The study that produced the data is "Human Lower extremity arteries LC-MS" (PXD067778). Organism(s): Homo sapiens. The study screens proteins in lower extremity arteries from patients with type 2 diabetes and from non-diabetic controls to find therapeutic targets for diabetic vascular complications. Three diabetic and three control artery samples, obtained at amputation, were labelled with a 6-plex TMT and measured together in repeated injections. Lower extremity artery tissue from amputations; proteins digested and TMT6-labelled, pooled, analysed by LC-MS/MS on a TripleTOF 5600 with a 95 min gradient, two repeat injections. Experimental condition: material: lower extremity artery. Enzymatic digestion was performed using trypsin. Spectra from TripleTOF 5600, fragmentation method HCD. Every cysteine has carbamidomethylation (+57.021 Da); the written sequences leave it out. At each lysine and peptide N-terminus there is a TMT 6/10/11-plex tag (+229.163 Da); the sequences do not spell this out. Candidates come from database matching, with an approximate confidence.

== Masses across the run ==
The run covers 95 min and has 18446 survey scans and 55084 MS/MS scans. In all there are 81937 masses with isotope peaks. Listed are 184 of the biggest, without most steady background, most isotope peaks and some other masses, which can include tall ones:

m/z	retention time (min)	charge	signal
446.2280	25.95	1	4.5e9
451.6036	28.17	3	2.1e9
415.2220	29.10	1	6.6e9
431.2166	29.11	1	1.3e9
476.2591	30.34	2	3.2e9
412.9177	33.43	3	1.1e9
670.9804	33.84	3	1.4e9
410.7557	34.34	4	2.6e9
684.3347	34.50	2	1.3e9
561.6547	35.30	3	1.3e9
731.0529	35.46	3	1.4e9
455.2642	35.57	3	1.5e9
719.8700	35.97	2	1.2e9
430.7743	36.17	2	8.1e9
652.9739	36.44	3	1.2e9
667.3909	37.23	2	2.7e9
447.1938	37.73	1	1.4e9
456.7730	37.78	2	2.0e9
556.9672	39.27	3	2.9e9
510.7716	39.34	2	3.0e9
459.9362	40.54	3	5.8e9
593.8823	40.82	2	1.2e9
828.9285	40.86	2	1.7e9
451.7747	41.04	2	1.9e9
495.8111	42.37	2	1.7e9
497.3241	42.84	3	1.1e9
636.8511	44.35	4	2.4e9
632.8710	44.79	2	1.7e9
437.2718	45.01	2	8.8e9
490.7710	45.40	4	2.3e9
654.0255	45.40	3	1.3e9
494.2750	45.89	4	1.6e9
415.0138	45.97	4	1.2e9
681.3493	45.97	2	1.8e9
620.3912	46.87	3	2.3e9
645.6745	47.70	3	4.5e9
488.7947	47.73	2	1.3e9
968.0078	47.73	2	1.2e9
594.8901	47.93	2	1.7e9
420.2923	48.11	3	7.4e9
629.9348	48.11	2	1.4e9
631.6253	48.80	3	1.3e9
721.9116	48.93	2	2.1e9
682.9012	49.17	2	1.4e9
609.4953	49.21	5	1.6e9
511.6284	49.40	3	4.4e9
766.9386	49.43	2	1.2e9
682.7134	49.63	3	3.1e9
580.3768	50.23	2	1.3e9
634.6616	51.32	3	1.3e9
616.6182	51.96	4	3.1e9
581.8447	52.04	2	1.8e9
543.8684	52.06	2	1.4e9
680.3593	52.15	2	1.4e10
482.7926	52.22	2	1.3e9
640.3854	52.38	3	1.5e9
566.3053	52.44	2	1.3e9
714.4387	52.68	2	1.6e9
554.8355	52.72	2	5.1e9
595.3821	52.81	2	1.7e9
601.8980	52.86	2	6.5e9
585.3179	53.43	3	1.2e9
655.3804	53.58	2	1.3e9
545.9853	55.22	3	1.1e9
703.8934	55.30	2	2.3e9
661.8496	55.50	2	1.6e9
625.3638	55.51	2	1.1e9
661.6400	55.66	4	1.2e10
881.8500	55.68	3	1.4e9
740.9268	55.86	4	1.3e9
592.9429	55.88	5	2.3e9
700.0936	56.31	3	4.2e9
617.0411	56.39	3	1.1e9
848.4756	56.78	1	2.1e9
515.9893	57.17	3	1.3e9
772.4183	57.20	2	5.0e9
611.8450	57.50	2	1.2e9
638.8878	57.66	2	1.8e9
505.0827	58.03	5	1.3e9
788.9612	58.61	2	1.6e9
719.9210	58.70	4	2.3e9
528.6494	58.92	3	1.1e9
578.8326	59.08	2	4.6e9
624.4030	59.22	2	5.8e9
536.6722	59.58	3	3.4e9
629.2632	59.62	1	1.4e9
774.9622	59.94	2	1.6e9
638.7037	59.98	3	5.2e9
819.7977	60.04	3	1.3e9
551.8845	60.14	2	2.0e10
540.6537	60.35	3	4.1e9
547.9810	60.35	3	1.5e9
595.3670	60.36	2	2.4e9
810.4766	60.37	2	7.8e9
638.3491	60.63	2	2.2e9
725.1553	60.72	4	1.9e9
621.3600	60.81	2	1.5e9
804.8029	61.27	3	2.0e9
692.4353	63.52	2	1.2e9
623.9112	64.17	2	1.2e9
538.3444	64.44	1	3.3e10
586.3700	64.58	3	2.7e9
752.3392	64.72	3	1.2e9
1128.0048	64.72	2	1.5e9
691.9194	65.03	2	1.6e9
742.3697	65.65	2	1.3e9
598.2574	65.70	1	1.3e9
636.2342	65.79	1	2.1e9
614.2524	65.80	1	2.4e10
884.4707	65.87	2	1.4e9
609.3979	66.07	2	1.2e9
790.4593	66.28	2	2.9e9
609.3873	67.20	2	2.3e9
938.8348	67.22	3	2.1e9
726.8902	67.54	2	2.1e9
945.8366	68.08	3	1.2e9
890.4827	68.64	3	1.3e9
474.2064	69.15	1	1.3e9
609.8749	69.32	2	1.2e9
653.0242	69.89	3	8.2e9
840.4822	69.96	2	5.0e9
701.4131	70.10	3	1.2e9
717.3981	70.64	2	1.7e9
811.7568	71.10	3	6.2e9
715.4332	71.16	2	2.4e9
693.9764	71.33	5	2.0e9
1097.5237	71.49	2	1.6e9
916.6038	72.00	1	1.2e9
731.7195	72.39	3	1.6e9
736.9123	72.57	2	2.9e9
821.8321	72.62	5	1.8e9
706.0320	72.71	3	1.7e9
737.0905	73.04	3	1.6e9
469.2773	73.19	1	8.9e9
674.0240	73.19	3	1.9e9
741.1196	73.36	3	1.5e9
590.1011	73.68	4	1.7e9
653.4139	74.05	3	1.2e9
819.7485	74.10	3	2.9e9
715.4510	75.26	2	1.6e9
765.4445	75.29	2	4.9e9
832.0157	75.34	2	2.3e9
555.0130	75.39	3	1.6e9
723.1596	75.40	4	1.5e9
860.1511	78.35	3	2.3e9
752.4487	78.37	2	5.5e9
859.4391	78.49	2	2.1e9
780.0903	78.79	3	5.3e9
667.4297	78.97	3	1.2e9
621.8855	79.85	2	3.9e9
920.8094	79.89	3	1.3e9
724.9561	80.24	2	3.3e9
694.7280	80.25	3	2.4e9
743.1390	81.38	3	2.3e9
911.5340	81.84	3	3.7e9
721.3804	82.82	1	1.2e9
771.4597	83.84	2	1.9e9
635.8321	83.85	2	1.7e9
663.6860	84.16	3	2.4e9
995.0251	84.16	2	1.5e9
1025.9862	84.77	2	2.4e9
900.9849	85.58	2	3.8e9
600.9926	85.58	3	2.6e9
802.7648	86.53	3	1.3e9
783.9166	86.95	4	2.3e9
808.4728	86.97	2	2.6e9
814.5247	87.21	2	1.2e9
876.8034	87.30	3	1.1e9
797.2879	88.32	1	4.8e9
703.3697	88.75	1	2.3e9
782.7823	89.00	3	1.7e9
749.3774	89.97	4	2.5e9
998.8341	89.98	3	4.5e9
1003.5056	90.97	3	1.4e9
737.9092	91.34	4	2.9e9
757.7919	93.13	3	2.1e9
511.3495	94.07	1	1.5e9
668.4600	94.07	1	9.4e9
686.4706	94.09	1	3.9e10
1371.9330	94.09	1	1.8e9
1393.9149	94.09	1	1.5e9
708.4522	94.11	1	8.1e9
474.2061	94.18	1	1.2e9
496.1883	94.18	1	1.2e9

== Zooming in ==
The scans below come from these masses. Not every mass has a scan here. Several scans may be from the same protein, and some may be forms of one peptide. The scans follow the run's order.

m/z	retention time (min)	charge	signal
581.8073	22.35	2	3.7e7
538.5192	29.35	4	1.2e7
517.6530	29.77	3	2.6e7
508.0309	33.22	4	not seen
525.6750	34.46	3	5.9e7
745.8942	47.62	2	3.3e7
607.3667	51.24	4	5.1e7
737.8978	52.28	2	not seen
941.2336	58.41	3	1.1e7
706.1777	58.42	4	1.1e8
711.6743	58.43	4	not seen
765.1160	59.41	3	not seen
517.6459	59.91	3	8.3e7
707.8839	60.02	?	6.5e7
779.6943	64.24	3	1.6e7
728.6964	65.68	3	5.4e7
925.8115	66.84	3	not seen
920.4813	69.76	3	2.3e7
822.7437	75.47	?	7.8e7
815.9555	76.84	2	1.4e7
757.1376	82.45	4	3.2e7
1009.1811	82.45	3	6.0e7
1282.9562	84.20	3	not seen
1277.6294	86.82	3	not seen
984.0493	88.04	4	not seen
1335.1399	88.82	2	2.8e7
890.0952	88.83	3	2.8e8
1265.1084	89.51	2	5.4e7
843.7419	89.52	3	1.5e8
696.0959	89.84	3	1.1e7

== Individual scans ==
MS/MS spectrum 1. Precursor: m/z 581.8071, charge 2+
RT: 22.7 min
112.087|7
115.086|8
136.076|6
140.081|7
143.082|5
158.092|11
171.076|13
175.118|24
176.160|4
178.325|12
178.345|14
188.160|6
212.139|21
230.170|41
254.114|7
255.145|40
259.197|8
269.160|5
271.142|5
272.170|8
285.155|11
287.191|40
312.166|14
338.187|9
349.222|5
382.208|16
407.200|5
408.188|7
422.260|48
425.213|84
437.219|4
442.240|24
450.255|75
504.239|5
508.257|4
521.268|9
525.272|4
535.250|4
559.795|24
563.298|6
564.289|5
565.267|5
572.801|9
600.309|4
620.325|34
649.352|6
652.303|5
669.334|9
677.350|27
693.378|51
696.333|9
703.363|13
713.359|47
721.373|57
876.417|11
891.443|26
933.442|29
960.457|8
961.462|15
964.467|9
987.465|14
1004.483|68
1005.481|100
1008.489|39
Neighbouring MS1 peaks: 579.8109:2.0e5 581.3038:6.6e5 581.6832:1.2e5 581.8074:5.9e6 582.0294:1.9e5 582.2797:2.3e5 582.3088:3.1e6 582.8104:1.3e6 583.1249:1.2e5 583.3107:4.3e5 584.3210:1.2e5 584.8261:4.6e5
Candidates:
#1 GYP(ox)GTP(ox)GPR: moderate, 75%
Protein: Collagen alpha-1(IV) chain (COL4A1, P02462), if the peptide is right
Ions assigned:
| m/z | ion |
|---|---|
| 175.118 | y1+ |
| 272.170 | y2+ |
| 442.240 | y4+ |
| 600.309 | y6+ |
| 713.359 | y7+ |
| 876.417 | y8+ |
| 287.191 | b1+ |
| 450.255 | b2+ |
| 563.298 | b3+ |
| 620.325 | b4+ |
| 721.373 | b5+ |
| 891.443 | b7+ |
| 158.092 | y1-NH3+ |
| 255.145 | y2-NH3+ |
| 312.166 | y3-NH3+ |
| 425.213 | y4-NH3+ |
| 525.272 | y5-H2O+ |
| 696.333 | y7-NH3+ |
| 703.363 | b5-H2O+ |
| 259.197 | a1+ |
| 422.260 | a2+ |
| 693.378 | a5+ |
| 572.801 | p-H2O++ |
| 143.082 | internal P(ox)G-CO |
| 171.076 | internal P(ox)G |
| 112.087 | R-NH3 immonium |
| 136.076 | Y immonium |
| 230.170 | intact tag |

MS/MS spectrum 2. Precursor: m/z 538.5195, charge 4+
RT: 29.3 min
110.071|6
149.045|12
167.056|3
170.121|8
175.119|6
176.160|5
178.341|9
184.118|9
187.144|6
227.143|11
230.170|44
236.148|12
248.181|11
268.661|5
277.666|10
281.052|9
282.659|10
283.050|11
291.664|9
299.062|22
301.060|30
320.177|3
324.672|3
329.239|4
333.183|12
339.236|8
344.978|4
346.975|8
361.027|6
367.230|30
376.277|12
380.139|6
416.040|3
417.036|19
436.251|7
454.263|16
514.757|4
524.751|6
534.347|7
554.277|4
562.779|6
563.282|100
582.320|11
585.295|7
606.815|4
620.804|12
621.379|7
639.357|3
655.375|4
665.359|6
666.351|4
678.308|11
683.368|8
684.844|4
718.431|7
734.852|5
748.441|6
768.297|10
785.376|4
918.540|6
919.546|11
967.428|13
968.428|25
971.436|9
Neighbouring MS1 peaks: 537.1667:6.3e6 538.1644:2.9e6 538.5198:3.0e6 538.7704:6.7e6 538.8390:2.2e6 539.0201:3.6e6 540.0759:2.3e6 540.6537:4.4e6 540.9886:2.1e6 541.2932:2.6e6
Candidates:
#1 HSQTIDDPQCPSGTK and a sodium ion in place of a proton (+21.982 Da), position not fixed by the fragments: high, 90%
Protein: Collagen alpha-1(IV) chain (COL4A1, P02462)
Ions assigned:
| m/z | ion |
|---|---|
| 376.277 | y1+ |
| 534.347 | y3+ |
| 621.379 | y4+ |
| 718.431 | y5+ |
| 678.308 | y10++ |
| 734.852 | y11++ |
| 785.376 | y12++ |
| 367.230 | b1+ |
| 184.118 | b1++ |
| 454.263 | b2+ |
| 582.320 | b3+ |
| 291.664 | b3++ |
| 683.368 | b4+ |
| 524.751 | b7++ |
| 436.251 | b2-H2O+ |
| 282.659 | b3-H2O++ |
| 665.359 | b4-H2O+ |
| 333.183 | b4-H2O++ |
| 339.236 | a1+ |
| 655.375 | a4+ |
| 110.071 | H immonium |
| 230.170 | intact tag |

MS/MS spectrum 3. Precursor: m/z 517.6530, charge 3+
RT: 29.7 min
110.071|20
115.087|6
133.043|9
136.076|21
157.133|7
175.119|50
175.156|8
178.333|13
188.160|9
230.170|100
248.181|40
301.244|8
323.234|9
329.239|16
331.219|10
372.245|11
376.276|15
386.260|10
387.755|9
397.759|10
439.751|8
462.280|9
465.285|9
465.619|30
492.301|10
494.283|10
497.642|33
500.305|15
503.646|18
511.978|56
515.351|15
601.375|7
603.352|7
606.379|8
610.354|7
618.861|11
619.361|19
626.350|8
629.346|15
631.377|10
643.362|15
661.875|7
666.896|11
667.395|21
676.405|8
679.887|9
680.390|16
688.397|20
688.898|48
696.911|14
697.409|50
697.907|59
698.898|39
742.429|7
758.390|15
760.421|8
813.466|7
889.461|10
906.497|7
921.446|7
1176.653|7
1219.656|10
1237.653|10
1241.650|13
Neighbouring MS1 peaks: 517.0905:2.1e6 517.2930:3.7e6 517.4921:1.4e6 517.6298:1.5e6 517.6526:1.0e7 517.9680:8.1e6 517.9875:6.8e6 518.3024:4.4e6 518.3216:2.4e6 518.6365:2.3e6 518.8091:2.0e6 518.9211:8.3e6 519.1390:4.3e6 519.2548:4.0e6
Candidates:
#1 VYREELKR: very high, 99%
Protein: Annexin A1 (ANXA1, P04083)
Ions assigned:
| m/z | ion |
|---|---|
| 175.119 | y1+ |
| 323.234 | y3++ |
| 387.755 | y4++ |
| 329.239 | b1+ |
| 492.301 | b2+ |
| 906.497 | b5+ |
| 515.351 | y2-NH3+ |
| 603.352 | y7-NH3++ |
| 631.377 | b3-NH3+ |
| 760.421 | b4-NH3+ |
| 889.461 | b5-NH3+ |
| 301.244 | a1+ |
| 511.978 | p-NH3+++ |
| 136.076 | Y immonium |
| 230.170 | intact tag |
Likely co-fragmented peptide: AAQEEYVKR/3 at m/z 517.97, with b2+ 372.245, b3+ 500.305, b4+ 629.346, b5+ 758.390, b6+ 921.446

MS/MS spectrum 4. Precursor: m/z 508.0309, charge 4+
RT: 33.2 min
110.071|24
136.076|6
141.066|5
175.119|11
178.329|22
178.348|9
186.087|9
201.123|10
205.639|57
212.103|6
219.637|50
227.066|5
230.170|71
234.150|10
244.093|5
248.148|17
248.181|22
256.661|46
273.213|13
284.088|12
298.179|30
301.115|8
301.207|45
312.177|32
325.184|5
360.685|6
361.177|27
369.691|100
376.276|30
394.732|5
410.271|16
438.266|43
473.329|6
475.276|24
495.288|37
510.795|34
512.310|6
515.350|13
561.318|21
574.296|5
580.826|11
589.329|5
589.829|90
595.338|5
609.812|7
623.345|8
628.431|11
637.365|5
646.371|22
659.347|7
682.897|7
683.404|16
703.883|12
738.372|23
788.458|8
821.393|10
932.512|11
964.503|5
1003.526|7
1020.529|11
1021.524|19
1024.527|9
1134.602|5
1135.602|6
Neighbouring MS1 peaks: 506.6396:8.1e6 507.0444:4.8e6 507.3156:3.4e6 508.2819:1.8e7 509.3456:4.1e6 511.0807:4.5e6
Candidates:
#1 AHGQDLGTAGSCLRK: very high, 99%
Protein: Collagen alpha-1(IV) chain (COL4A1, P02462)
Ions assigned:
| m/z | ion |
|---|---|
| 376.276 | y1+ |
| 298.179 | y5+++ |
| 475.276 | y6++ |
| 510.795 | y7++ |
| 561.318 | y8++ |
| 589.829 | y9++ |
| 646.371 | y10++ |
| 703.883 | y11++ |
| 301.207 | b1+ |
| 438.266 | b2+ |
| 219.637 | b2++ |
| 495.288 | b3+ |
| 248.148 | b3++ |
| 623.345 | b4+ |
| 312.177 | b4++ |
| 738.372 | b5+ |
| 369.691 | b5++ |
| 515.350 | y2-NH3+ |
| 628.431 | y3-NH3+ |
| 788.458 | y4-NH3+ |
| 394.732 | y4-NH3++ |
| 932.512 | y6-NH3+ |
| 580.826 | y9-H2O++ |
| 637.365 | y10-H2O++ |
| 360.685 | b5-H2O++ |
| 361.177 | b5-NH3++ |
| 273.213 | a1+ |
| 410.271 | a2+ |
| 186.087 | internal GQ |
| 244.093 | internal QD |
| 301.115 | internal GQD |
| 110.071 | H immonium |
| 230.170 | intact tag |

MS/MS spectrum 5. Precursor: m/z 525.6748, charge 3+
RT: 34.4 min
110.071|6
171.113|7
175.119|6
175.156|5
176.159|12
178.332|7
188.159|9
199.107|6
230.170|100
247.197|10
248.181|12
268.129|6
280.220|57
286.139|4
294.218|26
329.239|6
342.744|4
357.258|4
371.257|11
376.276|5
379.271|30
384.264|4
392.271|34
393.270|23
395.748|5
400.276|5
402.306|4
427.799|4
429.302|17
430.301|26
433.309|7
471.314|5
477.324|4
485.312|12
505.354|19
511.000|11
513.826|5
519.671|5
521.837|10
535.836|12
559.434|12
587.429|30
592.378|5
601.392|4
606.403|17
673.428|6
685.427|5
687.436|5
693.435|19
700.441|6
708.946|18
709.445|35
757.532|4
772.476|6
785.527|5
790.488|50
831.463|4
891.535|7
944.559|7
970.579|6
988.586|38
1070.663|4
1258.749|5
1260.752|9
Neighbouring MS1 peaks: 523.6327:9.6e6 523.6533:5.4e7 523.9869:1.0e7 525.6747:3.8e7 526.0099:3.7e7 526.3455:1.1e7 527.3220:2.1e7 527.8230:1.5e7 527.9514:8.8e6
Candidates: no peptide assigned

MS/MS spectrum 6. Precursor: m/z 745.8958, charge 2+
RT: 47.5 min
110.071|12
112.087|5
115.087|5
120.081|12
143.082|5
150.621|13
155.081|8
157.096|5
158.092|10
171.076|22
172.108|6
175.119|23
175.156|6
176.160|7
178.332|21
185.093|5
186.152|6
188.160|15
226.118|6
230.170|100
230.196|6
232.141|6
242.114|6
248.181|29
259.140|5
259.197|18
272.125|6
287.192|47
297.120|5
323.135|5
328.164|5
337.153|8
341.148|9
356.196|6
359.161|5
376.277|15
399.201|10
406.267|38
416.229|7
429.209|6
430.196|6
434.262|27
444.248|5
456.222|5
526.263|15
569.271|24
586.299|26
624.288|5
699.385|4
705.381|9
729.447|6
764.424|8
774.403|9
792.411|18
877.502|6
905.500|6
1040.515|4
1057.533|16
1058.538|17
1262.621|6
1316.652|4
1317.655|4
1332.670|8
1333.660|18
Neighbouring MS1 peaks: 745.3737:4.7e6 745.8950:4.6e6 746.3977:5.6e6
Candidates:
#1 GFP(ox)GTSLP(ox)GPSGR: moderate, 70%
Protein: Collagen alpha-1(IV) chain (COL4A1, P02462), if the peptide is right
Ions assigned:
| m/z | ion |
|---|---|
| 175.119 | y1+ |
| 232.141 | y2+ |
| 416.229 | y4+ |
| 586.299 | y6+ |
| 699.385 | y7+ |
| 1057.533 | y11+ |
| 287.192 | b1+ |
| 434.262 | b2+ |
| 705.381 | b5+ |
| 792.411 | b6+ |
| 905.500 | b7+ |
| 1316.652 | b12+ |
| 158.092 | y1-NH3+ |
| 399.201 | y4-NH3+ |
| 456.222 | y5-NH3+ |
| 569.271 | y6-NH3+ |
| 1040.515 | y11-NH3+ |
| 774.403 | b6-H2O+ |
| 259.197 | a1+ |
| 406.267 | a2+ |
| 877.502 | a7+ |
| 143.082 | internal P(ox)G-CO |
| 155.081 | internal GP |
| 157.096 | internal PS-CO |
| 171.076 | internal P(ox)G |
| 185.093 | internal PS |
| 242.114 | internal GPS |
| 272.125 | internal P(ox)GT |
| 112.087 | R-NH3 immonium |
| 120.081 | F immonium |
| 230.170 | intact tag |
| 1058.538 | y11+ M+1 |
| 1317.655 | b12+ M+1 |

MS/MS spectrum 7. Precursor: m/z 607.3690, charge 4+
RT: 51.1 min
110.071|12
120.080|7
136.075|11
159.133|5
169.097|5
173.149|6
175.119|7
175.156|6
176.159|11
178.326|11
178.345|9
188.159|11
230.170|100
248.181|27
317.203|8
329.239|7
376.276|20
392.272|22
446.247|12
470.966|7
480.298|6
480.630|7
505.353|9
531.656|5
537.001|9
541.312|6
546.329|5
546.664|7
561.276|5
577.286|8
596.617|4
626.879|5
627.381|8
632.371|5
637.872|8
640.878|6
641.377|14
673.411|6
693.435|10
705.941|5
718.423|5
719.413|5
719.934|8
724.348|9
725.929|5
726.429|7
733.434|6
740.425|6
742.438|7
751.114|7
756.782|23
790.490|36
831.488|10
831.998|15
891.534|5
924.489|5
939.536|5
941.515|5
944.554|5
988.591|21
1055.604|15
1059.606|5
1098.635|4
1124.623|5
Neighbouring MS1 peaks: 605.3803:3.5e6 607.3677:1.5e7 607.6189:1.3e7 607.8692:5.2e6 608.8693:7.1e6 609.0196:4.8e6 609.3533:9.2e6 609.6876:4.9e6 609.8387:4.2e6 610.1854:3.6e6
Candidates: no peptide assigned

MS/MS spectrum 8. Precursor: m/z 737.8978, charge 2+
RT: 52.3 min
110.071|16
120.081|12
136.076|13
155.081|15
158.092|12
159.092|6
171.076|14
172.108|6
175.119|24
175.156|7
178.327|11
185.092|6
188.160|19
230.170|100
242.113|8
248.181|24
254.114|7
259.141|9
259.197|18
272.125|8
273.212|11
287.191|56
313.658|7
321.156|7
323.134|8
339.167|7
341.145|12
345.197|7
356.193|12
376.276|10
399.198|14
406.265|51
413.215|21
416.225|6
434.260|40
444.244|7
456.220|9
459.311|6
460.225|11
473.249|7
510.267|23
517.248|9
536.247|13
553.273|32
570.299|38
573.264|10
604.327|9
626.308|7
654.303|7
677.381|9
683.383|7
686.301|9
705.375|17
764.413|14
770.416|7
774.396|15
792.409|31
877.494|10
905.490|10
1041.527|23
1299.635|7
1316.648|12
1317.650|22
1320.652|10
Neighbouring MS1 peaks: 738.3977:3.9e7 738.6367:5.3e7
Candidates:
#1 GFP(ox)GTSLPGPSGR: moderate, 75%
Protein: Collagen alpha-1(IV) chain (COL4A1, P02462), if the peptide is right
Ions assigned:
| m/z | ion |
|---|---|
| 175.119 | y1+ |
| 416.225 | y4+ |
| 473.249 | y5+ |
| 570.299 | y6+ |
| 683.383 | y7+ |
| 770.416 | y8+ |
| 1041.527 | y11+ |
| 287.191 | b1+ |
| 434.260 | b2+ |
| 604.327 | b4+ |
| 705.375 | b5+ |
| 792.409 | b6+ |
| 905.490 | b7+ |
| 158.092 | y1-NH3+ |
| 399.198 | y4-NH3+ |
| 456.220 | y5-NH3+ |
| 553.273 | y6-NH3+ |
| 774.396 | b6-H2O+ |
| 259.197 | a1+ |
| 406.265 | a2+ |
| 677.381 | a5+ |
| 764.413 | a6+ |
| 877.494 | a7+ |
| 155.081 | internal PG |
| 171.076 | internal P(ox)G |
| 185.092 | internal PS |
| 242.113 | internal GPS |
| 254.114 | internal P(ox)GT-H2O |
| 272.125 | internal P(ox)GT |
| 339.167 | internal PGPS |
| 120.081 | F immonium |
| 230.170 | intact tag |

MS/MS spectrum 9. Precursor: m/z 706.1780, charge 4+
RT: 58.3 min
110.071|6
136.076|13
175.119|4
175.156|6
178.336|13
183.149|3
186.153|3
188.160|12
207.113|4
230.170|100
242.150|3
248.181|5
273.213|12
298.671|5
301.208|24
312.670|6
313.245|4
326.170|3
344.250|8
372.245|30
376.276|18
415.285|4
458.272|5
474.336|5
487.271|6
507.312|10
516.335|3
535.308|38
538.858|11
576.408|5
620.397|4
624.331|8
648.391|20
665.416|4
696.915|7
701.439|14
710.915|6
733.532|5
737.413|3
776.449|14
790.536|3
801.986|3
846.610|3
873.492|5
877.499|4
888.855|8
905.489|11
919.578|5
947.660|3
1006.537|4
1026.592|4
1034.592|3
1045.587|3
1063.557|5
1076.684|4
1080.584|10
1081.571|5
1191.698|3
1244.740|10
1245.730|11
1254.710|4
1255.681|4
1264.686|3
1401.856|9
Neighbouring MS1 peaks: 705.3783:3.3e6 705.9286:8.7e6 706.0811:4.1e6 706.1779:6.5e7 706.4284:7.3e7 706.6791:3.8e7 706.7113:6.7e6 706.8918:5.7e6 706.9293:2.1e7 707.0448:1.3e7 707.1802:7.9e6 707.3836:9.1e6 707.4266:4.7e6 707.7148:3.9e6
Candidates:
#1 AAYLQETGKPLDETLKK: very high, 99%
Protein: Annexin A1 (ANXA1, P04083)
Ions assigned:
| m/z | ion |
|---|---|
| 376.276 | y1+ |
| 733.532 | y2+ |
| 846.610 | y3+ |
| 947.660 | y4+ |
| 474.336 | y4++ |
| 538.858 | y5++ |
| 1401.856 | y8+ |
| 701.439 | y8++ |
| 301.208 | b1+ |
| 372.245 | b2+ |
| 535.308 | b3+ |
| 648.391 | b4+ |
| 776.449 | b5+ |
| 905.489 | b6+ |
| 1006.537 | b7+ |
| 1063.557 | b8+ |
| 710.915 | b9++ |
| 873.492 | b12++ |
| 273.213 | a1+ |
| 344.250 | a2+ |
| 507.312 | a3+ |
| 620.397 | a4+ |
| 877.499 | a6+ |
| 242.150 | internal LQ |
| 326.170 | internal PLD |
| 415.285 | internal GK |
| 516.335 | internal TGK |
| 136.076 | Y immonium |
| 230.170 | intact tag |

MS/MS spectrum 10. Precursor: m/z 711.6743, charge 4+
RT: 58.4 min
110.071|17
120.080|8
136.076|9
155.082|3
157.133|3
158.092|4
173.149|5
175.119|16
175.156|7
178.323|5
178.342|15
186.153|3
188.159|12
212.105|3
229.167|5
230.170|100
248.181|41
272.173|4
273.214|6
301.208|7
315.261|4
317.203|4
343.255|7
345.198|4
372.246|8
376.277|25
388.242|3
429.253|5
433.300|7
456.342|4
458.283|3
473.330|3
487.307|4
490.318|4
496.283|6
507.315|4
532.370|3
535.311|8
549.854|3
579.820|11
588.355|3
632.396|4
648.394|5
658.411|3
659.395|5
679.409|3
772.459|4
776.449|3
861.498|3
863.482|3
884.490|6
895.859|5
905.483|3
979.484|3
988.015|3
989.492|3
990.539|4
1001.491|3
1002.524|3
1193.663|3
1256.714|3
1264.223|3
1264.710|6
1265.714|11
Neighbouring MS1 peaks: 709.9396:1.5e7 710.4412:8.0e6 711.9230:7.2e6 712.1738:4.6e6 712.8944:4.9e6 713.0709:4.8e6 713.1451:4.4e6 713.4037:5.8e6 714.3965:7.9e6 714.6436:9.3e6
Compared with scan 9, the neutral mass is about 21.99 Da heavier. Recurring here: that scan's b1+, b2+, b3+, b4+, b5+ and y1+. Shifted by that mass, divided by the ion's charge: that scan's b12++ to 884.490.
Candidates:
#1 AAYLQETGKPLDETLKK plus a sodium ion in place of a proton (+21.982 Da), site not determined: high, 90%
Protein: Annexin A1 (ANXA1, P04083)
Ions assigned:
| m/z | ion |
|---|---|
| 376.277 | y1+ |
| 301.208 | b1+ |
| 372.246 | b2+ |
| 535.311 | b3+ |
| 648.394 | b4+ |
| 776.449 | b5+ |
| 884.490 | b12++ |
| 990.539 | b14-H2O++ |
| 273.214 | a1+ |
| 507.315 | a3+ |
| 136.076 | Y immonium |
| 230.170 | intact tag |

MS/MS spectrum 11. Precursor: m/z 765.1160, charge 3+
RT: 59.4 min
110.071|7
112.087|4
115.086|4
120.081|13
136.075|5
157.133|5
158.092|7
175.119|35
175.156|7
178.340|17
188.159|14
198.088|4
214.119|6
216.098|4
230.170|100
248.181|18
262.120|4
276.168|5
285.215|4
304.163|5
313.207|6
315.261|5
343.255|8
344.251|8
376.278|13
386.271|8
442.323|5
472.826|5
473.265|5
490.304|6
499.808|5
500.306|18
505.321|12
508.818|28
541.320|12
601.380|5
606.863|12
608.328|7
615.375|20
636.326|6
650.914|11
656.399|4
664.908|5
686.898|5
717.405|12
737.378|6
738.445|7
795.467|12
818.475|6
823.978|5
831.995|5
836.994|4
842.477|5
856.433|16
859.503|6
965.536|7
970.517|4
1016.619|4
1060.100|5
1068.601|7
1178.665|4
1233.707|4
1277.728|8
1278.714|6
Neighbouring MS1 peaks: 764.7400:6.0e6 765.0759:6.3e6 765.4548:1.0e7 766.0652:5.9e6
Candidates:
#1 RKGTDVNVFNTILTTR: very high, 99%
Protein: Annexin A1 (ANXA1, P04083)
Ions assigned:
| m/z | ion |
|---|---|
| 175.119 | y1+ |
| 276.168 | y2+ |
| 490.304 | y4+ |
| 818.475 | y7+ |
| 965.536 | y8+ |
| 1178.665 | y10+ |
| 1277.728 | y11+ |
| 386.271 | b1+ |
| 1016.619 | b5+ |
| 508.818 | b5++ |
| 615.375 | b7++ |
| 664.908 | b8++ |
| 738.445 | b9++ |
| 795.467 | b10++ |
| 158.092 | y1-NH3+ |
| 499.808 | b5-H2O++ |
| 500.306 | b5-NH3++ |
| 606.863 | b7-NH3++ |
| 656.399 | b8-NH3++ |
| 836.994 | b11-H2O++ |
| 112.087 | R-NH3 immonium |
| 120.081 | F immonium |
| 230.170 | intact tag |

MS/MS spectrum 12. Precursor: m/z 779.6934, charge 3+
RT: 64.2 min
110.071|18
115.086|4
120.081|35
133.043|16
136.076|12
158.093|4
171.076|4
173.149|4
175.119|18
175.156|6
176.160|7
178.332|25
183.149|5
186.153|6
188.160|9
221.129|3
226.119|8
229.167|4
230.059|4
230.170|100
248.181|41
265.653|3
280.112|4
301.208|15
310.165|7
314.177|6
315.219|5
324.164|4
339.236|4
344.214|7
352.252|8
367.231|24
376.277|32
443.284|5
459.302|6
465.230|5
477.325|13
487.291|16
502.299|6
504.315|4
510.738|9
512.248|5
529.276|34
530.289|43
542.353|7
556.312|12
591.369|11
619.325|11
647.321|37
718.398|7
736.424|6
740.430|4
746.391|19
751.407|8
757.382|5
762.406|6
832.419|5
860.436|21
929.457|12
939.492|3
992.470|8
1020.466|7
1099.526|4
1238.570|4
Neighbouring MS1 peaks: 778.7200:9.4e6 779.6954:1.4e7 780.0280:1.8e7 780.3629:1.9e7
Candidates:
#1 AWCVNCFACSTCNTK: very high, 99%
Protein: LIM and senescent cell antigen-like-containing domain protein 1 (LIMS1, P48059)
Ions assigned:
| m/z | ion |
|---|---|
| 376.277 | y1+ |
| 477.325 | y2+ |
| 591.369 | y3+ |
| 751.407 | y4+ |
| 939.492 | y6+ |
| 1099.526 | y7+ |
| 301.208 | b1+ |
| 487.291 | b2+ |
| 647.321 | b3+ |
| 746.391 | b4+ |
| 860.436 | b5+ |
| 1020.466 | b6+ |
| 1238.570 | b8+ |
| 459.302 | a2+ |
| 619.325 | a3+ |
| 718.398 | a4+ |
| 992.470 | a6+ |
| 120.081 | F immonium |
| 133.043 | C(cam) immonium |
| 230.170 | intact tag |

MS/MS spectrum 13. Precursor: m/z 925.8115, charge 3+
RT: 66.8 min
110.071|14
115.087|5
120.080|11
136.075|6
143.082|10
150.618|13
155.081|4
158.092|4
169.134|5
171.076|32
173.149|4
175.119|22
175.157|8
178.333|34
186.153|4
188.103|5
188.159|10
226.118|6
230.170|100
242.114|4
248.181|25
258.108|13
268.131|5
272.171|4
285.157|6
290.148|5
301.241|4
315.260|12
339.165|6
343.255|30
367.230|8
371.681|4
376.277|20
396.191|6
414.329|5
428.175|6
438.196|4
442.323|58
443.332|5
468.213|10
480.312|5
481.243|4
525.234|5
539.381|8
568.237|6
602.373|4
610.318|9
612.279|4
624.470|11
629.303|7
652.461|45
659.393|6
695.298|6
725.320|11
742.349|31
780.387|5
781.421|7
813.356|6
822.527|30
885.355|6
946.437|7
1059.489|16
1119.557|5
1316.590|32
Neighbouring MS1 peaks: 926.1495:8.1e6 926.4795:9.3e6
Candidates:
#1 IVPLP(ox)GPP(ox)GAEGLP(ox)GSP(ox)GFP(ox)GPQGDR: very low, 35%
Protein: Collagen alpha-1(IV) chain (COL4A1, P02462), if the peptide is right
Ions assigned:
| m/z | ion |
|---|---|
| 175.119 | y1+ |
| 290.148 | y2+ |
| 629.303 | y6+ |
| 742.349 | y7+ |
| 371.681 | y7++ |
| 946.437 | y9+ |
| 1059.489 | y10+ |
| 1316.590 | y13+ |
| 343.255 | b1+ |
| 442.323 | b2+ |
| 539.381 | b3+ |
| 652.461 | b4+ |
| 822.527 | b6+ |
| 158.092 | y1-NH3+ |
| 612.279 | y6-NH3+ |
| 725.320 | y7-NH3+ |
| 315.260 | a1+ |
| 414.329 | a2+ |
| 624.470 | a4+ |
| 143.082 | internal P(ox)G-CO |
| 155.081 | internal GP |
| 171.076 | internal P(ox)G |
| 226.118 | internal PQ |
| 242.114 | internal P(ox)GA |
| 258.108 | internal GAE |
| 268.131 | internal P(ox)GP |
| 339.165 | internal PP(ox)GA |
| 396.191 | internal P(ox)GPQ |
| 428.175 | internal P(ox)GAEG |
| 438.196 | internal P(ox)GPP(ox)G |
| 468.213 | internal PP(ox)GAE |
| 525.234 | internal PP(ox)GAEG |
| 568.237 | internal P(ox)GPQGD |
| 120.080 | F immonium |
| 230.170 | intact tag |

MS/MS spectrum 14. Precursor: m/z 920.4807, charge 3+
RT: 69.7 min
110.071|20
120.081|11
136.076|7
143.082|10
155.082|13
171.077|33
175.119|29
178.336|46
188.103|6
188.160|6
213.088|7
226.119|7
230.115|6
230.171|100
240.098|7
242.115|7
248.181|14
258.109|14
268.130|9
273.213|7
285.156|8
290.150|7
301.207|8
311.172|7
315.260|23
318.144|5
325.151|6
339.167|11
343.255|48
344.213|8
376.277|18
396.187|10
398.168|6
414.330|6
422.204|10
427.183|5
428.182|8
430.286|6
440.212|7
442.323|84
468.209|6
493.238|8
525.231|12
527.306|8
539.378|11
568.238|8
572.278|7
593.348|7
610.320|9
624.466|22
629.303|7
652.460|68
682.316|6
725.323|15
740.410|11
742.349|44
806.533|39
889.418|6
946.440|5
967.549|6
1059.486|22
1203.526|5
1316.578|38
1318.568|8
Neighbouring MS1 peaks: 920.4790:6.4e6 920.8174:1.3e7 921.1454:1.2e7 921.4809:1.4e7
Candidates:
#1 IVPLPGPP(ox)GAEGLP(ox)GSP(ox)GFP(ox)GPQGDR: moderate, 70%
Protein: Collagen alpha-1(IV) chain (COL4A1, P02462), if the peptide is right
Ions assigned:
| m/z | ion |
|---|---|
| 175.119 | y1+ |
| 572.278 | y5+ |
| 629.303 | y6+ |
| 742.349 | y7+ |
| 889.418 | y8+ |
| 946.440 | y9+ |
| 1059.486 | y10+ |
| 1316.578 | y13+ |
| 343.255 | b1+ |
| 442.323 | b2+ |
| 539.378 | b3+ |
| 652.460 | b4+ |
| 806.533 | b6+ |
| 725.323 | y7-NH3+ |
| 315.260 | a1+ |
| 414.330 | a2+ |
| 624.466 | a4+ |
| 143.082 | internal P(ox)G-CO |
| 155.082 | internal PG |
| 171.077 | internal P(ox)G |
| 226.119 | internal PQ |
| 240.098 | internal GAE-H2O |
| 242.115 | internal P(ox)GA |
| 258.109 | internal GAE |
| 268.130 | internal GPP(ox) |
| 318.144 | internal P(ox)GF |
| 325.151 | internal GPP(ox)G |
| 339.167 | internal PP(ox)GA |
| 396.187 | internal P(ox)GPQ |
| 398.168 | internal PQGD |
| 422.204 | internal PGPP(ox)G |
| 468.209 | internal PP(ox)GAE |
| 493.238 | internal PGPP(ox)GA |
| 525.231 | internal PP(ox)GAEG |
| 568.238 | internal P(ox)GPQGD |
| 120.081 | F immonium |
| 230.171 | intact tag |

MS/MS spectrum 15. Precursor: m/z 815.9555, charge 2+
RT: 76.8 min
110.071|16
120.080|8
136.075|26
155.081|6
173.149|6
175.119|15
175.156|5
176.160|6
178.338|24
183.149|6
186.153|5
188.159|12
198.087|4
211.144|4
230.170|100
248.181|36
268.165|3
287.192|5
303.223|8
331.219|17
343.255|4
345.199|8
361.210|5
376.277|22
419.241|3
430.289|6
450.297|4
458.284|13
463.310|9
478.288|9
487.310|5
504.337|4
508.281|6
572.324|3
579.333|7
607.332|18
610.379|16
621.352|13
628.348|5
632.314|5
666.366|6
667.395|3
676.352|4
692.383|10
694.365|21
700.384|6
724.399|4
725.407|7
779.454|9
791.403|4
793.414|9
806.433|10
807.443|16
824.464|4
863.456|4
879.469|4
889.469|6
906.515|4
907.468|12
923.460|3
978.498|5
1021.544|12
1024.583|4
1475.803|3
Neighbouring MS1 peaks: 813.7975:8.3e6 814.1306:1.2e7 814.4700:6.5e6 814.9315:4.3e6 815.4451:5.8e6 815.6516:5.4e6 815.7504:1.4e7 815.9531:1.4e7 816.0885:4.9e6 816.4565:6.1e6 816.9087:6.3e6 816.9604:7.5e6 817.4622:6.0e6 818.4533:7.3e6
Candidates:
#1 TFESLVDFSK: very high, 99%
Protein: Hydroxyacyl-coenzyme A dehydrogenase, mitochondrial (HADH, Q16836)
Ions assigned:
| m/z | ion |
|---|---|
| 376.277 | y1+ |
| 463.310 | y2+ |
| 610.379 | y3+ |
| 725.407 | y4+ |
| 1024.583 | y7+ |
| 331.219 | b1+ |
| 478.288 | b2+ |
| 607.332 | b3+ |
| 694.365 | b4+ |
| 807.443 | b5+ |
| 906.515 | b6+ |
| 1021.544 | b7+ |
| 676.352 | b4-H2O+ |
| 303.223 | a1+ |
| 450.297 | a2+ |
| 579.333 | a3+ |
| 666.366 | a4+ |
| 779.454 | a5+ |
| 120.080 | F immonium |
| 230.170 | intact tag |
Likely co-fragmented peptide: DLYANTVLSGGTTMYPGIADR/3 at m/z 815.42, with y1+ 175.119, b2+ 458.284, y6+ 628.348, b4+ 692.383, y7+ 791.403, b5+ 806.433

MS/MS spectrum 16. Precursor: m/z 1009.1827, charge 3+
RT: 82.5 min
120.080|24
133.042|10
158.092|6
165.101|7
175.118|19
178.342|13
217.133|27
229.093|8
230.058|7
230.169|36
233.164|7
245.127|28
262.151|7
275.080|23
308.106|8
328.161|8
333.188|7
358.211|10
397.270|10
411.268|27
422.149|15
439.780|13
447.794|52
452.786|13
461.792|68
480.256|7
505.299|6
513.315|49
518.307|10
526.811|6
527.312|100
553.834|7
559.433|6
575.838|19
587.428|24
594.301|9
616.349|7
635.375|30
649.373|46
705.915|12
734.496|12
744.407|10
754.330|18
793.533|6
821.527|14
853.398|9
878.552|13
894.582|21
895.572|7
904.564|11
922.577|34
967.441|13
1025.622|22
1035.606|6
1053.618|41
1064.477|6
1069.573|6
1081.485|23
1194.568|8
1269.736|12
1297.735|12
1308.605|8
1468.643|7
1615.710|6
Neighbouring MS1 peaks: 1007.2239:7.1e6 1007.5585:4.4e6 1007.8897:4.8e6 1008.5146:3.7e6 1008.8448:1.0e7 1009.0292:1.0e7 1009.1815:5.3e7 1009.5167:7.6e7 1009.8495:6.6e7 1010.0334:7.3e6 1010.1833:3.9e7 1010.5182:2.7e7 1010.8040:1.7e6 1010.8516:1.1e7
Candidates:
#1 KFSTMPFLFCNINNVCNFASR: very high, 99%
Protein: Collagen alpha-1(IV) chain (COL4A1, P02462)
Ions assigned:
| m/z | ion |
|---|---|
| 175.118 | y1+ |
| 262.151 | y2+ |
| 333.188 | y3+ |
| 480.256 | y4+ |
| 594.301 | y5+ |
| 754.330 | y6+ |
| 853.398 | y7+ |
| 967.441 | y8+ |
| 1081.485 | y9+ |
| 1194.568 | y10+ |
| 1308.605 | y11+ |
| 1468.643 | y12+ |
| 1615.710 | y13+ |
| 587.428 | b1+ |
| 734.496 | b2+ |
| 821.527 | b3+ |
| 411.268 | b3++ |
| 922.577 | b4+ |
| 461.792 | b4++ |
| 1053.618 | b5+ |
| 527.312 | b5++ |
| 575.838 | b6++ |
| 1297.735 | b7+ |
| 649.373 | b7++ |
| 705.915 | b8++ |
| 158.092 | y1-NH3+ |
| 245.127 | y2-NH3+ |
| 904.564 | b4-H2O+ |
| 452.786 | b4-H2O++ |
| 1035.606 | b5-H2O+ |
| 518.307 | b5-H2O++ |
| 559.433 | a1+ |
| 793.533 | a3+ |
| 894.582 | a4+ |
| 1025.622 | a5+ |
| 1269.736 | a7+ |
| 229.093 | internal NN |
| 275.080 | internal CN |
| 308.106 | internal FC |
| 328.161 | internal NNV |
| 358.211 | internal PFL |
| 422.149 | internal FCN |
| 120.080 | F immonium |
| 133.042 | C(cam) immonium |
| 230.169 | intact tag |

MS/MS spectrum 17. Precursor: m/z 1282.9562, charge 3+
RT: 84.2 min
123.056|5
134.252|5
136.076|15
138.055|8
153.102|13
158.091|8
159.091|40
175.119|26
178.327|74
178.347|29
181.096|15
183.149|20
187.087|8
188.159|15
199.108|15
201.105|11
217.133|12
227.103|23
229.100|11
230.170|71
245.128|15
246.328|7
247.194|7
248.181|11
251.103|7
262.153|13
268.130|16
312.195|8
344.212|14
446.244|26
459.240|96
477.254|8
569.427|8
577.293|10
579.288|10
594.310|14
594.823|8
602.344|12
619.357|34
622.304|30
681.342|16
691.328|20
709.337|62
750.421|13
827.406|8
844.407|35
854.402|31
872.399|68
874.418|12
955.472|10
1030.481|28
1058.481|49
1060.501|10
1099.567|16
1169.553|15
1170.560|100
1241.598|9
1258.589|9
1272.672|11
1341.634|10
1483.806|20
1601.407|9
Candidates:
#1 NDYSYWLSTPEPM(ox)PMSMAPITGENIRPFISR picked at isotope +1: very low, 20%
#2 NDYSYWLSTPEPMPM(ox)SMAPITGENIRPFISR picked at isotope +1: very low, 20%
#3 NDYSYWLSTPEPMPMSM(ox)APITGENIRPFISR picked at isotope +1: very low, 15%
#4 NDYSYWLSTP(ox)EPMPMSMAPITGENIRPFISR picked at isotope +1: very low, 10%
Same sequence; the site is what is uncertain.
Protein: Collagen alpha-1(IV) chain (COL4A1, P02462), if the peptide is right
Ions assigned for the first candidate:
| m/z | ion |
|---|---|
| 175.119 | y1+ |
| 262.153 | y2+ |
| 619.357 | y5+ |
| 594.823 | y10++ |
| 750.421 | y13++ |
| 344.212 | b1+ |
| 459.240 | b2+ |
| 622.304 | b3+ |
| 709.337 | b4+ |
| 872.399 | b5+ |
| 1058.481 | b6+ |
| 1258.589 | b8+ |
| 158.091 | y1-NH3+ |
| 1272.672 | y11-NH3+ |
| 691.328 | b4-H2O+ |
| 1341.634 | b9-H2O+ |
| 594.310 | a3+ |
| 681.342 | a4+ |
| 844.407 | a5+ |
| 1030.481 | a6+ |
| 181.096 | internal TP-H2O |
| 199.108 | internal TP |
| 201.105 | internal PM-CO |
| 217.133 | internal PF-CO |
| 227.103 | internal PE |
| 229.100 | internal PM |
| 245.128 | internal PF |
| 251.103 | internal YS |
| 312.195 | internal PIT |
| 136.076 | Y immonium |
| 159.091 | W immonium |
| 230.170 | intact tag |

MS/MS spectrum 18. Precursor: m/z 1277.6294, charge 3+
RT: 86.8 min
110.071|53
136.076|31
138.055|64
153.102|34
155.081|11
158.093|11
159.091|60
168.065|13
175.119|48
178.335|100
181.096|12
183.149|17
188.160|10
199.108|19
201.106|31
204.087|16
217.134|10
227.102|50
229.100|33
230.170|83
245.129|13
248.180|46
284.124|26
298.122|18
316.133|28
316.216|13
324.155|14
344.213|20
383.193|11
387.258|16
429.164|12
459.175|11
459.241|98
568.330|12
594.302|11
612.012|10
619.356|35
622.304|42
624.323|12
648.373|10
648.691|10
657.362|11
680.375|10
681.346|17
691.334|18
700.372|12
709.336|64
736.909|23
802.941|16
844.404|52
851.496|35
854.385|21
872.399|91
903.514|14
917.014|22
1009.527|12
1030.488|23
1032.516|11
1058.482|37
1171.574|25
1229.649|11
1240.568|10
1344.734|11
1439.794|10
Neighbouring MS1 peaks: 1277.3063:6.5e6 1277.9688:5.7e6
Candidates:
#1 NDYSYWLSTPEPMPMSMAPITGENIRPFISR picked at isotope +1: high, 90%
Protein: Collagen alpha-1(IV) chain (COL4A1, P02462)
Ions assigned:
| m/z | ion |
|---|---|
| 175.119 | y1+ |
| 619.356 | y5+ |
| 344.213 | b1+ |
| 459.241 | b2+ |
| 622.304 | b3+ |
| 709.336 | b4+ |
| 872.399 | b5+ |
| 1058.482 | b6+ |
| 1171.574 | b7+ |
| 158.093 | y1-NH3+ |
| 691.334 | b4-H2O+ |
| 854.385 | b5-H2O+ |
| 316.216 | a1+ |
| 681.346 | a4+ |
| 844.404 | a5+ |
| 1030.488 | a6+ |
| 298.122 | internal PMS-H2O |
| 316.133 | internal PMS |
| 324.155 | internal PEP |
| 136.076 | Y immonium |
| 159.091 | W immonium |
| 230.170 | intact tag |

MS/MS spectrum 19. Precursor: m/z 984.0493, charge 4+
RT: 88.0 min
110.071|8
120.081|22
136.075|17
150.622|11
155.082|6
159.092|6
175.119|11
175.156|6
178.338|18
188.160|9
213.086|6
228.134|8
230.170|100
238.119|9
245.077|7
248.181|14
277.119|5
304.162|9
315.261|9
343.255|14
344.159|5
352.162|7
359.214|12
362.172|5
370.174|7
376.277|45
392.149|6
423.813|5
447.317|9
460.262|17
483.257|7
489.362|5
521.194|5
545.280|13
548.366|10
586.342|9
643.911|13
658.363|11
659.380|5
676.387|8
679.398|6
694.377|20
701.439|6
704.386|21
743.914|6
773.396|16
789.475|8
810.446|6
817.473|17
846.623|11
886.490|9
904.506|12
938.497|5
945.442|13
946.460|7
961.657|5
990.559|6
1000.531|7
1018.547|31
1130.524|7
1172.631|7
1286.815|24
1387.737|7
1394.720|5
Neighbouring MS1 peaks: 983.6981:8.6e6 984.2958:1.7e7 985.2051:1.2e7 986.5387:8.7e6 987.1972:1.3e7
Candidates:
#1 ETPFLSNPGTNLVFEDEITALQPEVDKLK picked at isotope +1: high, 85%
Protein: 5'-nucleotidase (NT5E, P21589)
Ions assigned:
| m/z | ion |
|---|---|
| 376.277 | y1+ |
| 489.362 | y2+ |
| 846.623 | y3+ |
| 423.813 | y3++ |
| 961.657 | y4+ |
| 1286.815 | y7+ |
| 643.911 | y7++ |
| 359.214 | b1+ |
| 460.262 | b2+ |
| 704.386 | b4+ |
| 817.473 | b5+ |
| 904.506 | b6+ |
| 1018.547 | b7+ |
| 1172.631 | b9+ |
| 1387.737 | b11+ |
| 886.490 | b6-H2O+ |
| 1000.531 | b7-H2O+ |
| 676.387 | a4+ |
| 789.475 | a5+ |
| 370.174 | internal NPGT |
| 392.149 | internal FED |
| 483.257 | internal PGTNL |
| 521.194 | internal FEDE |
| 120.081 | F immonium |
| 230.170 | intact tag |

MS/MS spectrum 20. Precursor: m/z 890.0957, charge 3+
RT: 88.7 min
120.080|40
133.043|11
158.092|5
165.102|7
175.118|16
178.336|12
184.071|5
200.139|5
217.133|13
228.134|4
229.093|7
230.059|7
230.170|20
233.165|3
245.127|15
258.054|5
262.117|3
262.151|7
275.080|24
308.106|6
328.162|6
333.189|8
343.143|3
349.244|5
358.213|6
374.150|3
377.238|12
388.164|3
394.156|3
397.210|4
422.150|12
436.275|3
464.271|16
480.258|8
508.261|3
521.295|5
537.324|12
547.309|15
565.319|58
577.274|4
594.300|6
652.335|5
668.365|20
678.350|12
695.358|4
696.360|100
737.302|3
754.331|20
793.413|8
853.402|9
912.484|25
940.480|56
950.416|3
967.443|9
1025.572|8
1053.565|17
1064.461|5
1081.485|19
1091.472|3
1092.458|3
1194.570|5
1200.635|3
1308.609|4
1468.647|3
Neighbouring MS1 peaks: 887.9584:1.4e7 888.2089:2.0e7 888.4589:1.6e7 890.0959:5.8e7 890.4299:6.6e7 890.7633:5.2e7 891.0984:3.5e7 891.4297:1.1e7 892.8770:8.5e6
Against scan 16, the neutral mass is about 357.26 Da lighter. Shared peaks include that scan's y5+, y6+, y7+, y8+, y9+, y10+, y11+ and y12+. Moved by the same mass: that scan's b2+ to 377.238 (b1+ here), b3+ to 464.271 (b2+ here), b4+ to 565.319 (b3+ here), b5+ to 696.360 (b4+ here), b7+ to 940.480 (b6+ here).
Candidates:
#1 FSTMPFLFCNINNVCNFASR: very high, 99%
Protein: Collagen alpha-1(IV) chain (COL4A1, P02462)
Ions assigned:
| m/z | ion |
|---|---|
| 175.118 | y1+ |
| 262.151 | y2+ |
| 333.189 | y3+ |
| 480.258 | y4+ |
| 594.300 | y5+ |
| 754.331 | y6+ |
| 853.402 | y7+ |
| 967.443 | y8+ |
| 1081.485 | y9+ |
| 1194.570 | y10+ |
| 1308.609 | y11+ |
| 1468.647 | y12+ |
| 377.238 | b1+ |
| 464.271 | b2+ |
| 565.319 | b3+ |
| 696.360 | b4+ |
| 793.413 | b5+ |
| 940.480 | b6+ |
| 1053.565 | b7+ |
| 1200.635 | b8+ |
| 158.092 | y1-NH3+ |
| 245.127 | y2-NH3+ |
| 577.274 | y5-NH3+ |
| 737.302 | y6-NH3+ |
| 950.416 | y8-NH3+ |
| 1064.461 | y9-NH3+ |
| 547.309 | b3-H2O+ |
| 678.350 | b4-H2O+ |
| 349.244 | a1+ |
| 436.275 | a2+ |
| 537.324 | a3+ |
| 668.365 | a4+ |
| 912.484 | a6+ |
| 1025.572 | a7+ |
| 200.139 | internal NI-CO |
| 228.134 | internal NI |
| 229.093 | internal NN |
| 262.117 | internal NF |
| 275.080 | internal CN |
| 308.106 | internal FC |
| 328.162 | internal NNV |
| 358.213 | internal PFL |
| 374.150 | internal NVC |
| 388.164 | internal CNI |
| 422.150 | internal FCN |
| 120.080 | F immonium |
| 133.043 | C(cam) immonium |
| 230.170 | intact tag |

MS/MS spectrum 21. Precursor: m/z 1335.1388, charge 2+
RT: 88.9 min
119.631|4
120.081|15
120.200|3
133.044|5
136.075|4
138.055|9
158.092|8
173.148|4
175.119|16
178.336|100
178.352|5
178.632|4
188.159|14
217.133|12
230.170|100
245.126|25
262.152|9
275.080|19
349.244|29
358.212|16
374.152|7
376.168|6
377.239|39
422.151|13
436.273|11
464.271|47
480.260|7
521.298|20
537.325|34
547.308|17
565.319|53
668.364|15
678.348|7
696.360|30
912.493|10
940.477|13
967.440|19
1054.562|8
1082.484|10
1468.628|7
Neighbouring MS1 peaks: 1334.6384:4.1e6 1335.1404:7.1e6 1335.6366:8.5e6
Candidates:
#1 FSTMPFLFCNINNVCNFASR picked at isotope +1: high, 95%
Protein: Collagen alpha-1(IV) chain (COL4A1, P02462)
Ions assigned:
| m/z | ion |
|---|---|
| 175.119 | y1+ |
| 262.152 | y2+ |
| 480.260 | y4+ |
| 967.440 | y8+ |
| 1468.628 | y12+ |
| 377.239 | b1+ |
| 464.271 | b2+ |
| 565.319 | b3+ |
| 696.360 | b4+ |
| 940.477 | b6+ |
| 158.092 | y1-NH3+ |
| 245.126 | y2-NH3+ |
| 547.308 | b3-H2O+ |
| 678.348 | b4-H2O+ |
| 349.244 | a1+ |
| 436.273 | a2+ |
| 537.325 | a3+ |
| 668.364 | a4+ |
| 275.080 | internal CN |
| 358.212 | internal PFL |
| 374.152 | internal NVC |
| 376.168 | internal MPF |
| 422.151 | internal FCN |
| 120.081 | F immonium |
| 133.044 | C(cam) immonium |
| 230.170 | intact tag |

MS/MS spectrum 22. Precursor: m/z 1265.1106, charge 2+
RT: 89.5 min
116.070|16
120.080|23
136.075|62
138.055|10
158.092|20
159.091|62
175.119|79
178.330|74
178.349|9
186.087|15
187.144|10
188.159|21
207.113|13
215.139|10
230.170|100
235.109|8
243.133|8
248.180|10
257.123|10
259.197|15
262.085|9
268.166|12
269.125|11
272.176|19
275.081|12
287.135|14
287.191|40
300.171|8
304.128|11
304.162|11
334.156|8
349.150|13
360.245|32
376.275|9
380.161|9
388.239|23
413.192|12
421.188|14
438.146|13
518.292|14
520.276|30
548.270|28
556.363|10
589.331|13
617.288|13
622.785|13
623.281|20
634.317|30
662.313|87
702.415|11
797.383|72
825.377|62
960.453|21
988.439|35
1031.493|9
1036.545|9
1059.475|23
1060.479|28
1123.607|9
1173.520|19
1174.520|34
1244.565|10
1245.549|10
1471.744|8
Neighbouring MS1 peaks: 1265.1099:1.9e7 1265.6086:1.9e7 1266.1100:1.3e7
Candidates:
#1 GTCNYYANAYSFWLATIER: very high, 99%
Protein: Collagen alpha-1(IV) chain (COL4A1, P02462)
Ions assigned:
| m/z | ion |
|---|---|
| 175.119 | y1+ |
| 304.162 | y2+ |
| 518.292 | y4+ |
| 589.331 | y5+ |
| 702.415 | y6+ |
| 287.191 | b1+ |
| 388.239 | b2+ |
| 548.270 | b3+ |
| 662.313 | b4+ |
| 825.377 | b5+ |
| 988.439 | b6+ |
| 1059.475 | b7+ |
| 1173.520 | b8+ |
| 1244.565 | b9+ |
| 158.092 | y1-NH3+ |
| 287.135 | y2-NH3+ |
| 259.197 | a1+ |
| 360.245 | a2+ |
| 520.276 | a3+ |
| 634.317 | a4+ |
| 797.383 | a5+ |
| 186.087 | internal AN |
| 187.144 | internal TI-CO |
| 207.113 | internal YA-CO |
| 215.139 | internal TI |
| 235.109 | internal YA |
| 243.133 | internal IE |
| 257.123 | internal ANA |
| 262.085 | internal TC |
| 272.176 | internal WL-CO |
| 275.081 | internal CN |
| 300.171 | internal WL |
| 334.156 | internal FW |
| 349.150 | internal YAN |
| 421.188 | internal SFW |
| 438.146 | internal CNY |
| 120.080 | F immonium |
| 136.075 | Y immonium |
| 159.091 | W immonium |
| 230.170 | intact tag |
| 1060.479 | b7+ M+1 |

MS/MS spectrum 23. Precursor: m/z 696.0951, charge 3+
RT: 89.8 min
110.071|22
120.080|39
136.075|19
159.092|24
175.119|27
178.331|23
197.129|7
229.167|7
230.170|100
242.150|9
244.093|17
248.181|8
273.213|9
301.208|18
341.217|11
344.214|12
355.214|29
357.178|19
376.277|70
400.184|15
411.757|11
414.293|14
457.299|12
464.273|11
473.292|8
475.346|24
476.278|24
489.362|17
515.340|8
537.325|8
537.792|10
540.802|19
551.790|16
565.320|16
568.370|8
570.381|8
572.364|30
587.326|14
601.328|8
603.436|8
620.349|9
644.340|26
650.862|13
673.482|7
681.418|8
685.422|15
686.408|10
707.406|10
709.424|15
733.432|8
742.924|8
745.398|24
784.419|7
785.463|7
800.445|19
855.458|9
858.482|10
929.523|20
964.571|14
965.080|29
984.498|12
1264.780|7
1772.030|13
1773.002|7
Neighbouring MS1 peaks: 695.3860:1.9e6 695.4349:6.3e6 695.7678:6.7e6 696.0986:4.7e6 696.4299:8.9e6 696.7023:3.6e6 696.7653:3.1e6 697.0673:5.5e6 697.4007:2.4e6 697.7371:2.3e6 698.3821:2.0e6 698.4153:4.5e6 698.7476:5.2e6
Candidates:
#1 ALTGHLEEVVLALLK plus a sodium ion in place of a proton (+21.982 Da), site not determined: high, 90%
Protein: Annexin A1 (ANXA1, P04083)
Ions assigned:
| m/z | ion |
|---|---|
| 376.277 | y1+ |
| 489.362 | y2+ |
| 673.482 | y4+ |
| 568.370 | y8++ |
| 1264.780 | y9+ |
| 301.208 | b1+ |
| 414.293 | b2+ |
| 515.340 | b3+ |
| 572.364 | b4+ |
| 709.424 | b5+ |
| 355.214 | b5++ |
| 411.757 | b6++ |
| 476.278 | b7++ |
| 551.790 | b8++ |
| 601.328 | b9++ |
| 650.862 | b10++ |
| 707.406 | b11++ |
| 742.924 | b12++ |
| 273.213 | a1+ |
| 110.071 | H immonium |
| 230.170 | intact tag |

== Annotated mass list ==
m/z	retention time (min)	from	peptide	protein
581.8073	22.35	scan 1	GYP(ox)GTP(ox)GPR (uncertain)	COL4A1, if the peptide is right
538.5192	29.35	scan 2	HSQTIDDPQCPSGTK with a sodium ion in place of a proton (+21.982 Da); the site is not settled	COL4A1
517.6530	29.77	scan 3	VYREELKR	ANXA1
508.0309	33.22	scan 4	AHGQDLGTAGSCLRK	COL4A1
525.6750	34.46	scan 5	no label	-
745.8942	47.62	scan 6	GFP(ox)GTSLP(ox)GPSGR (uncertain)	COL4A1, if the peptide is right
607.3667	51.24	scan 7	no label	-
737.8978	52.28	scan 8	GFP(ox)GTSLPGPSGR (uncertain)	COL4A1, if the peptide is right
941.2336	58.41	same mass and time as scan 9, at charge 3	AAYLQETGKPLDETLKK	ANXA1
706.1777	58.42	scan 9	AAYLQETGKPLDETLKK	ANXA1
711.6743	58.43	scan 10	AAYLQETGKPLDETLKK plus a sodium ion in place of a proton (+21.982 Da), site not determined	ANXA1
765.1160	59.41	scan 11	RKGTDVNVFNTILTTR	ANXA1
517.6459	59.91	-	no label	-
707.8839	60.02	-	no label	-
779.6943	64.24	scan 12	AWCVNCFACSTCNTK	LIMS1
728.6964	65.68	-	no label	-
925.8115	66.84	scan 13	IVPLP(ox)GPP(ox)GAEGLP(ox)GSP(ox)GFP(ox)GPQGDR (only a guess)	COL4A1, if the peptide is right
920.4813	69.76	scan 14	IVPLPGPP(ox)GAEGLP(ox)GSP(ox)GFP(ox)GPQGDR (uncertain)	COL4A1, if the peptide is right
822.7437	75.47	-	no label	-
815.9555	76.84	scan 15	TFESLVDFSK	HADH
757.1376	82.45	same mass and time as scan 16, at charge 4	KFSTMPFLFCNINNVCNFASR	COL4A1
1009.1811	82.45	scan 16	KFSTMPFLFCNINNVCNFASR	COL4A1
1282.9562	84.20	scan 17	NDYSYWLSTPEPM(ox)PMSMAPITGENIRPFISR picked at isotope +1 (only a guess)	COL4A1, if the peptide is right
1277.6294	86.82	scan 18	NDYSYWLSTPEPMPMSMAPITGENIRPFISR picked at isotope +1	COL4A1
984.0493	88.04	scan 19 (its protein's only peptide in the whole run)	ETPFLSNPGTNLVFEDEITALQPEVDKLK picked at isotope +1	NT5E (rests on one peptide)
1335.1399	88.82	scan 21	FSTMPFLFCNINNVCNFASR picked at isotope +1	COL4A1
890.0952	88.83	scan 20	FSTMPFLFCNINNVCNFASR	COL4A1
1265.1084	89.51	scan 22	GTCNYYANAYSFWLATIER	COL4A1
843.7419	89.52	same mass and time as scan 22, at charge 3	GTCNYYANAYSFWLATIER	COL4A1
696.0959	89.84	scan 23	ALTGHLEEVVLALLK with a sodium ion in place of a proton (+21.982 Da); the site is not settled	ANXA1

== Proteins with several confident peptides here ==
- Scans 2, 4, 16, 18, 20, 21 and 22: 6 peptides of Collagen alpha-1(IV) chain (COL4A1, P02462). These scans cover residues 1451-1465, 1482-1547 and 1620-1638 of its 1669 residues. Scans 1, 6, 8, 13, 14 and 17 may belong here too.
- Scans 3, 9, 10, 11 and 23: 4 peptides of Annexin A1 (ANXA1, P04083). These scans cover residues 82-113, 155-162 and 213-228 of its 346 residues.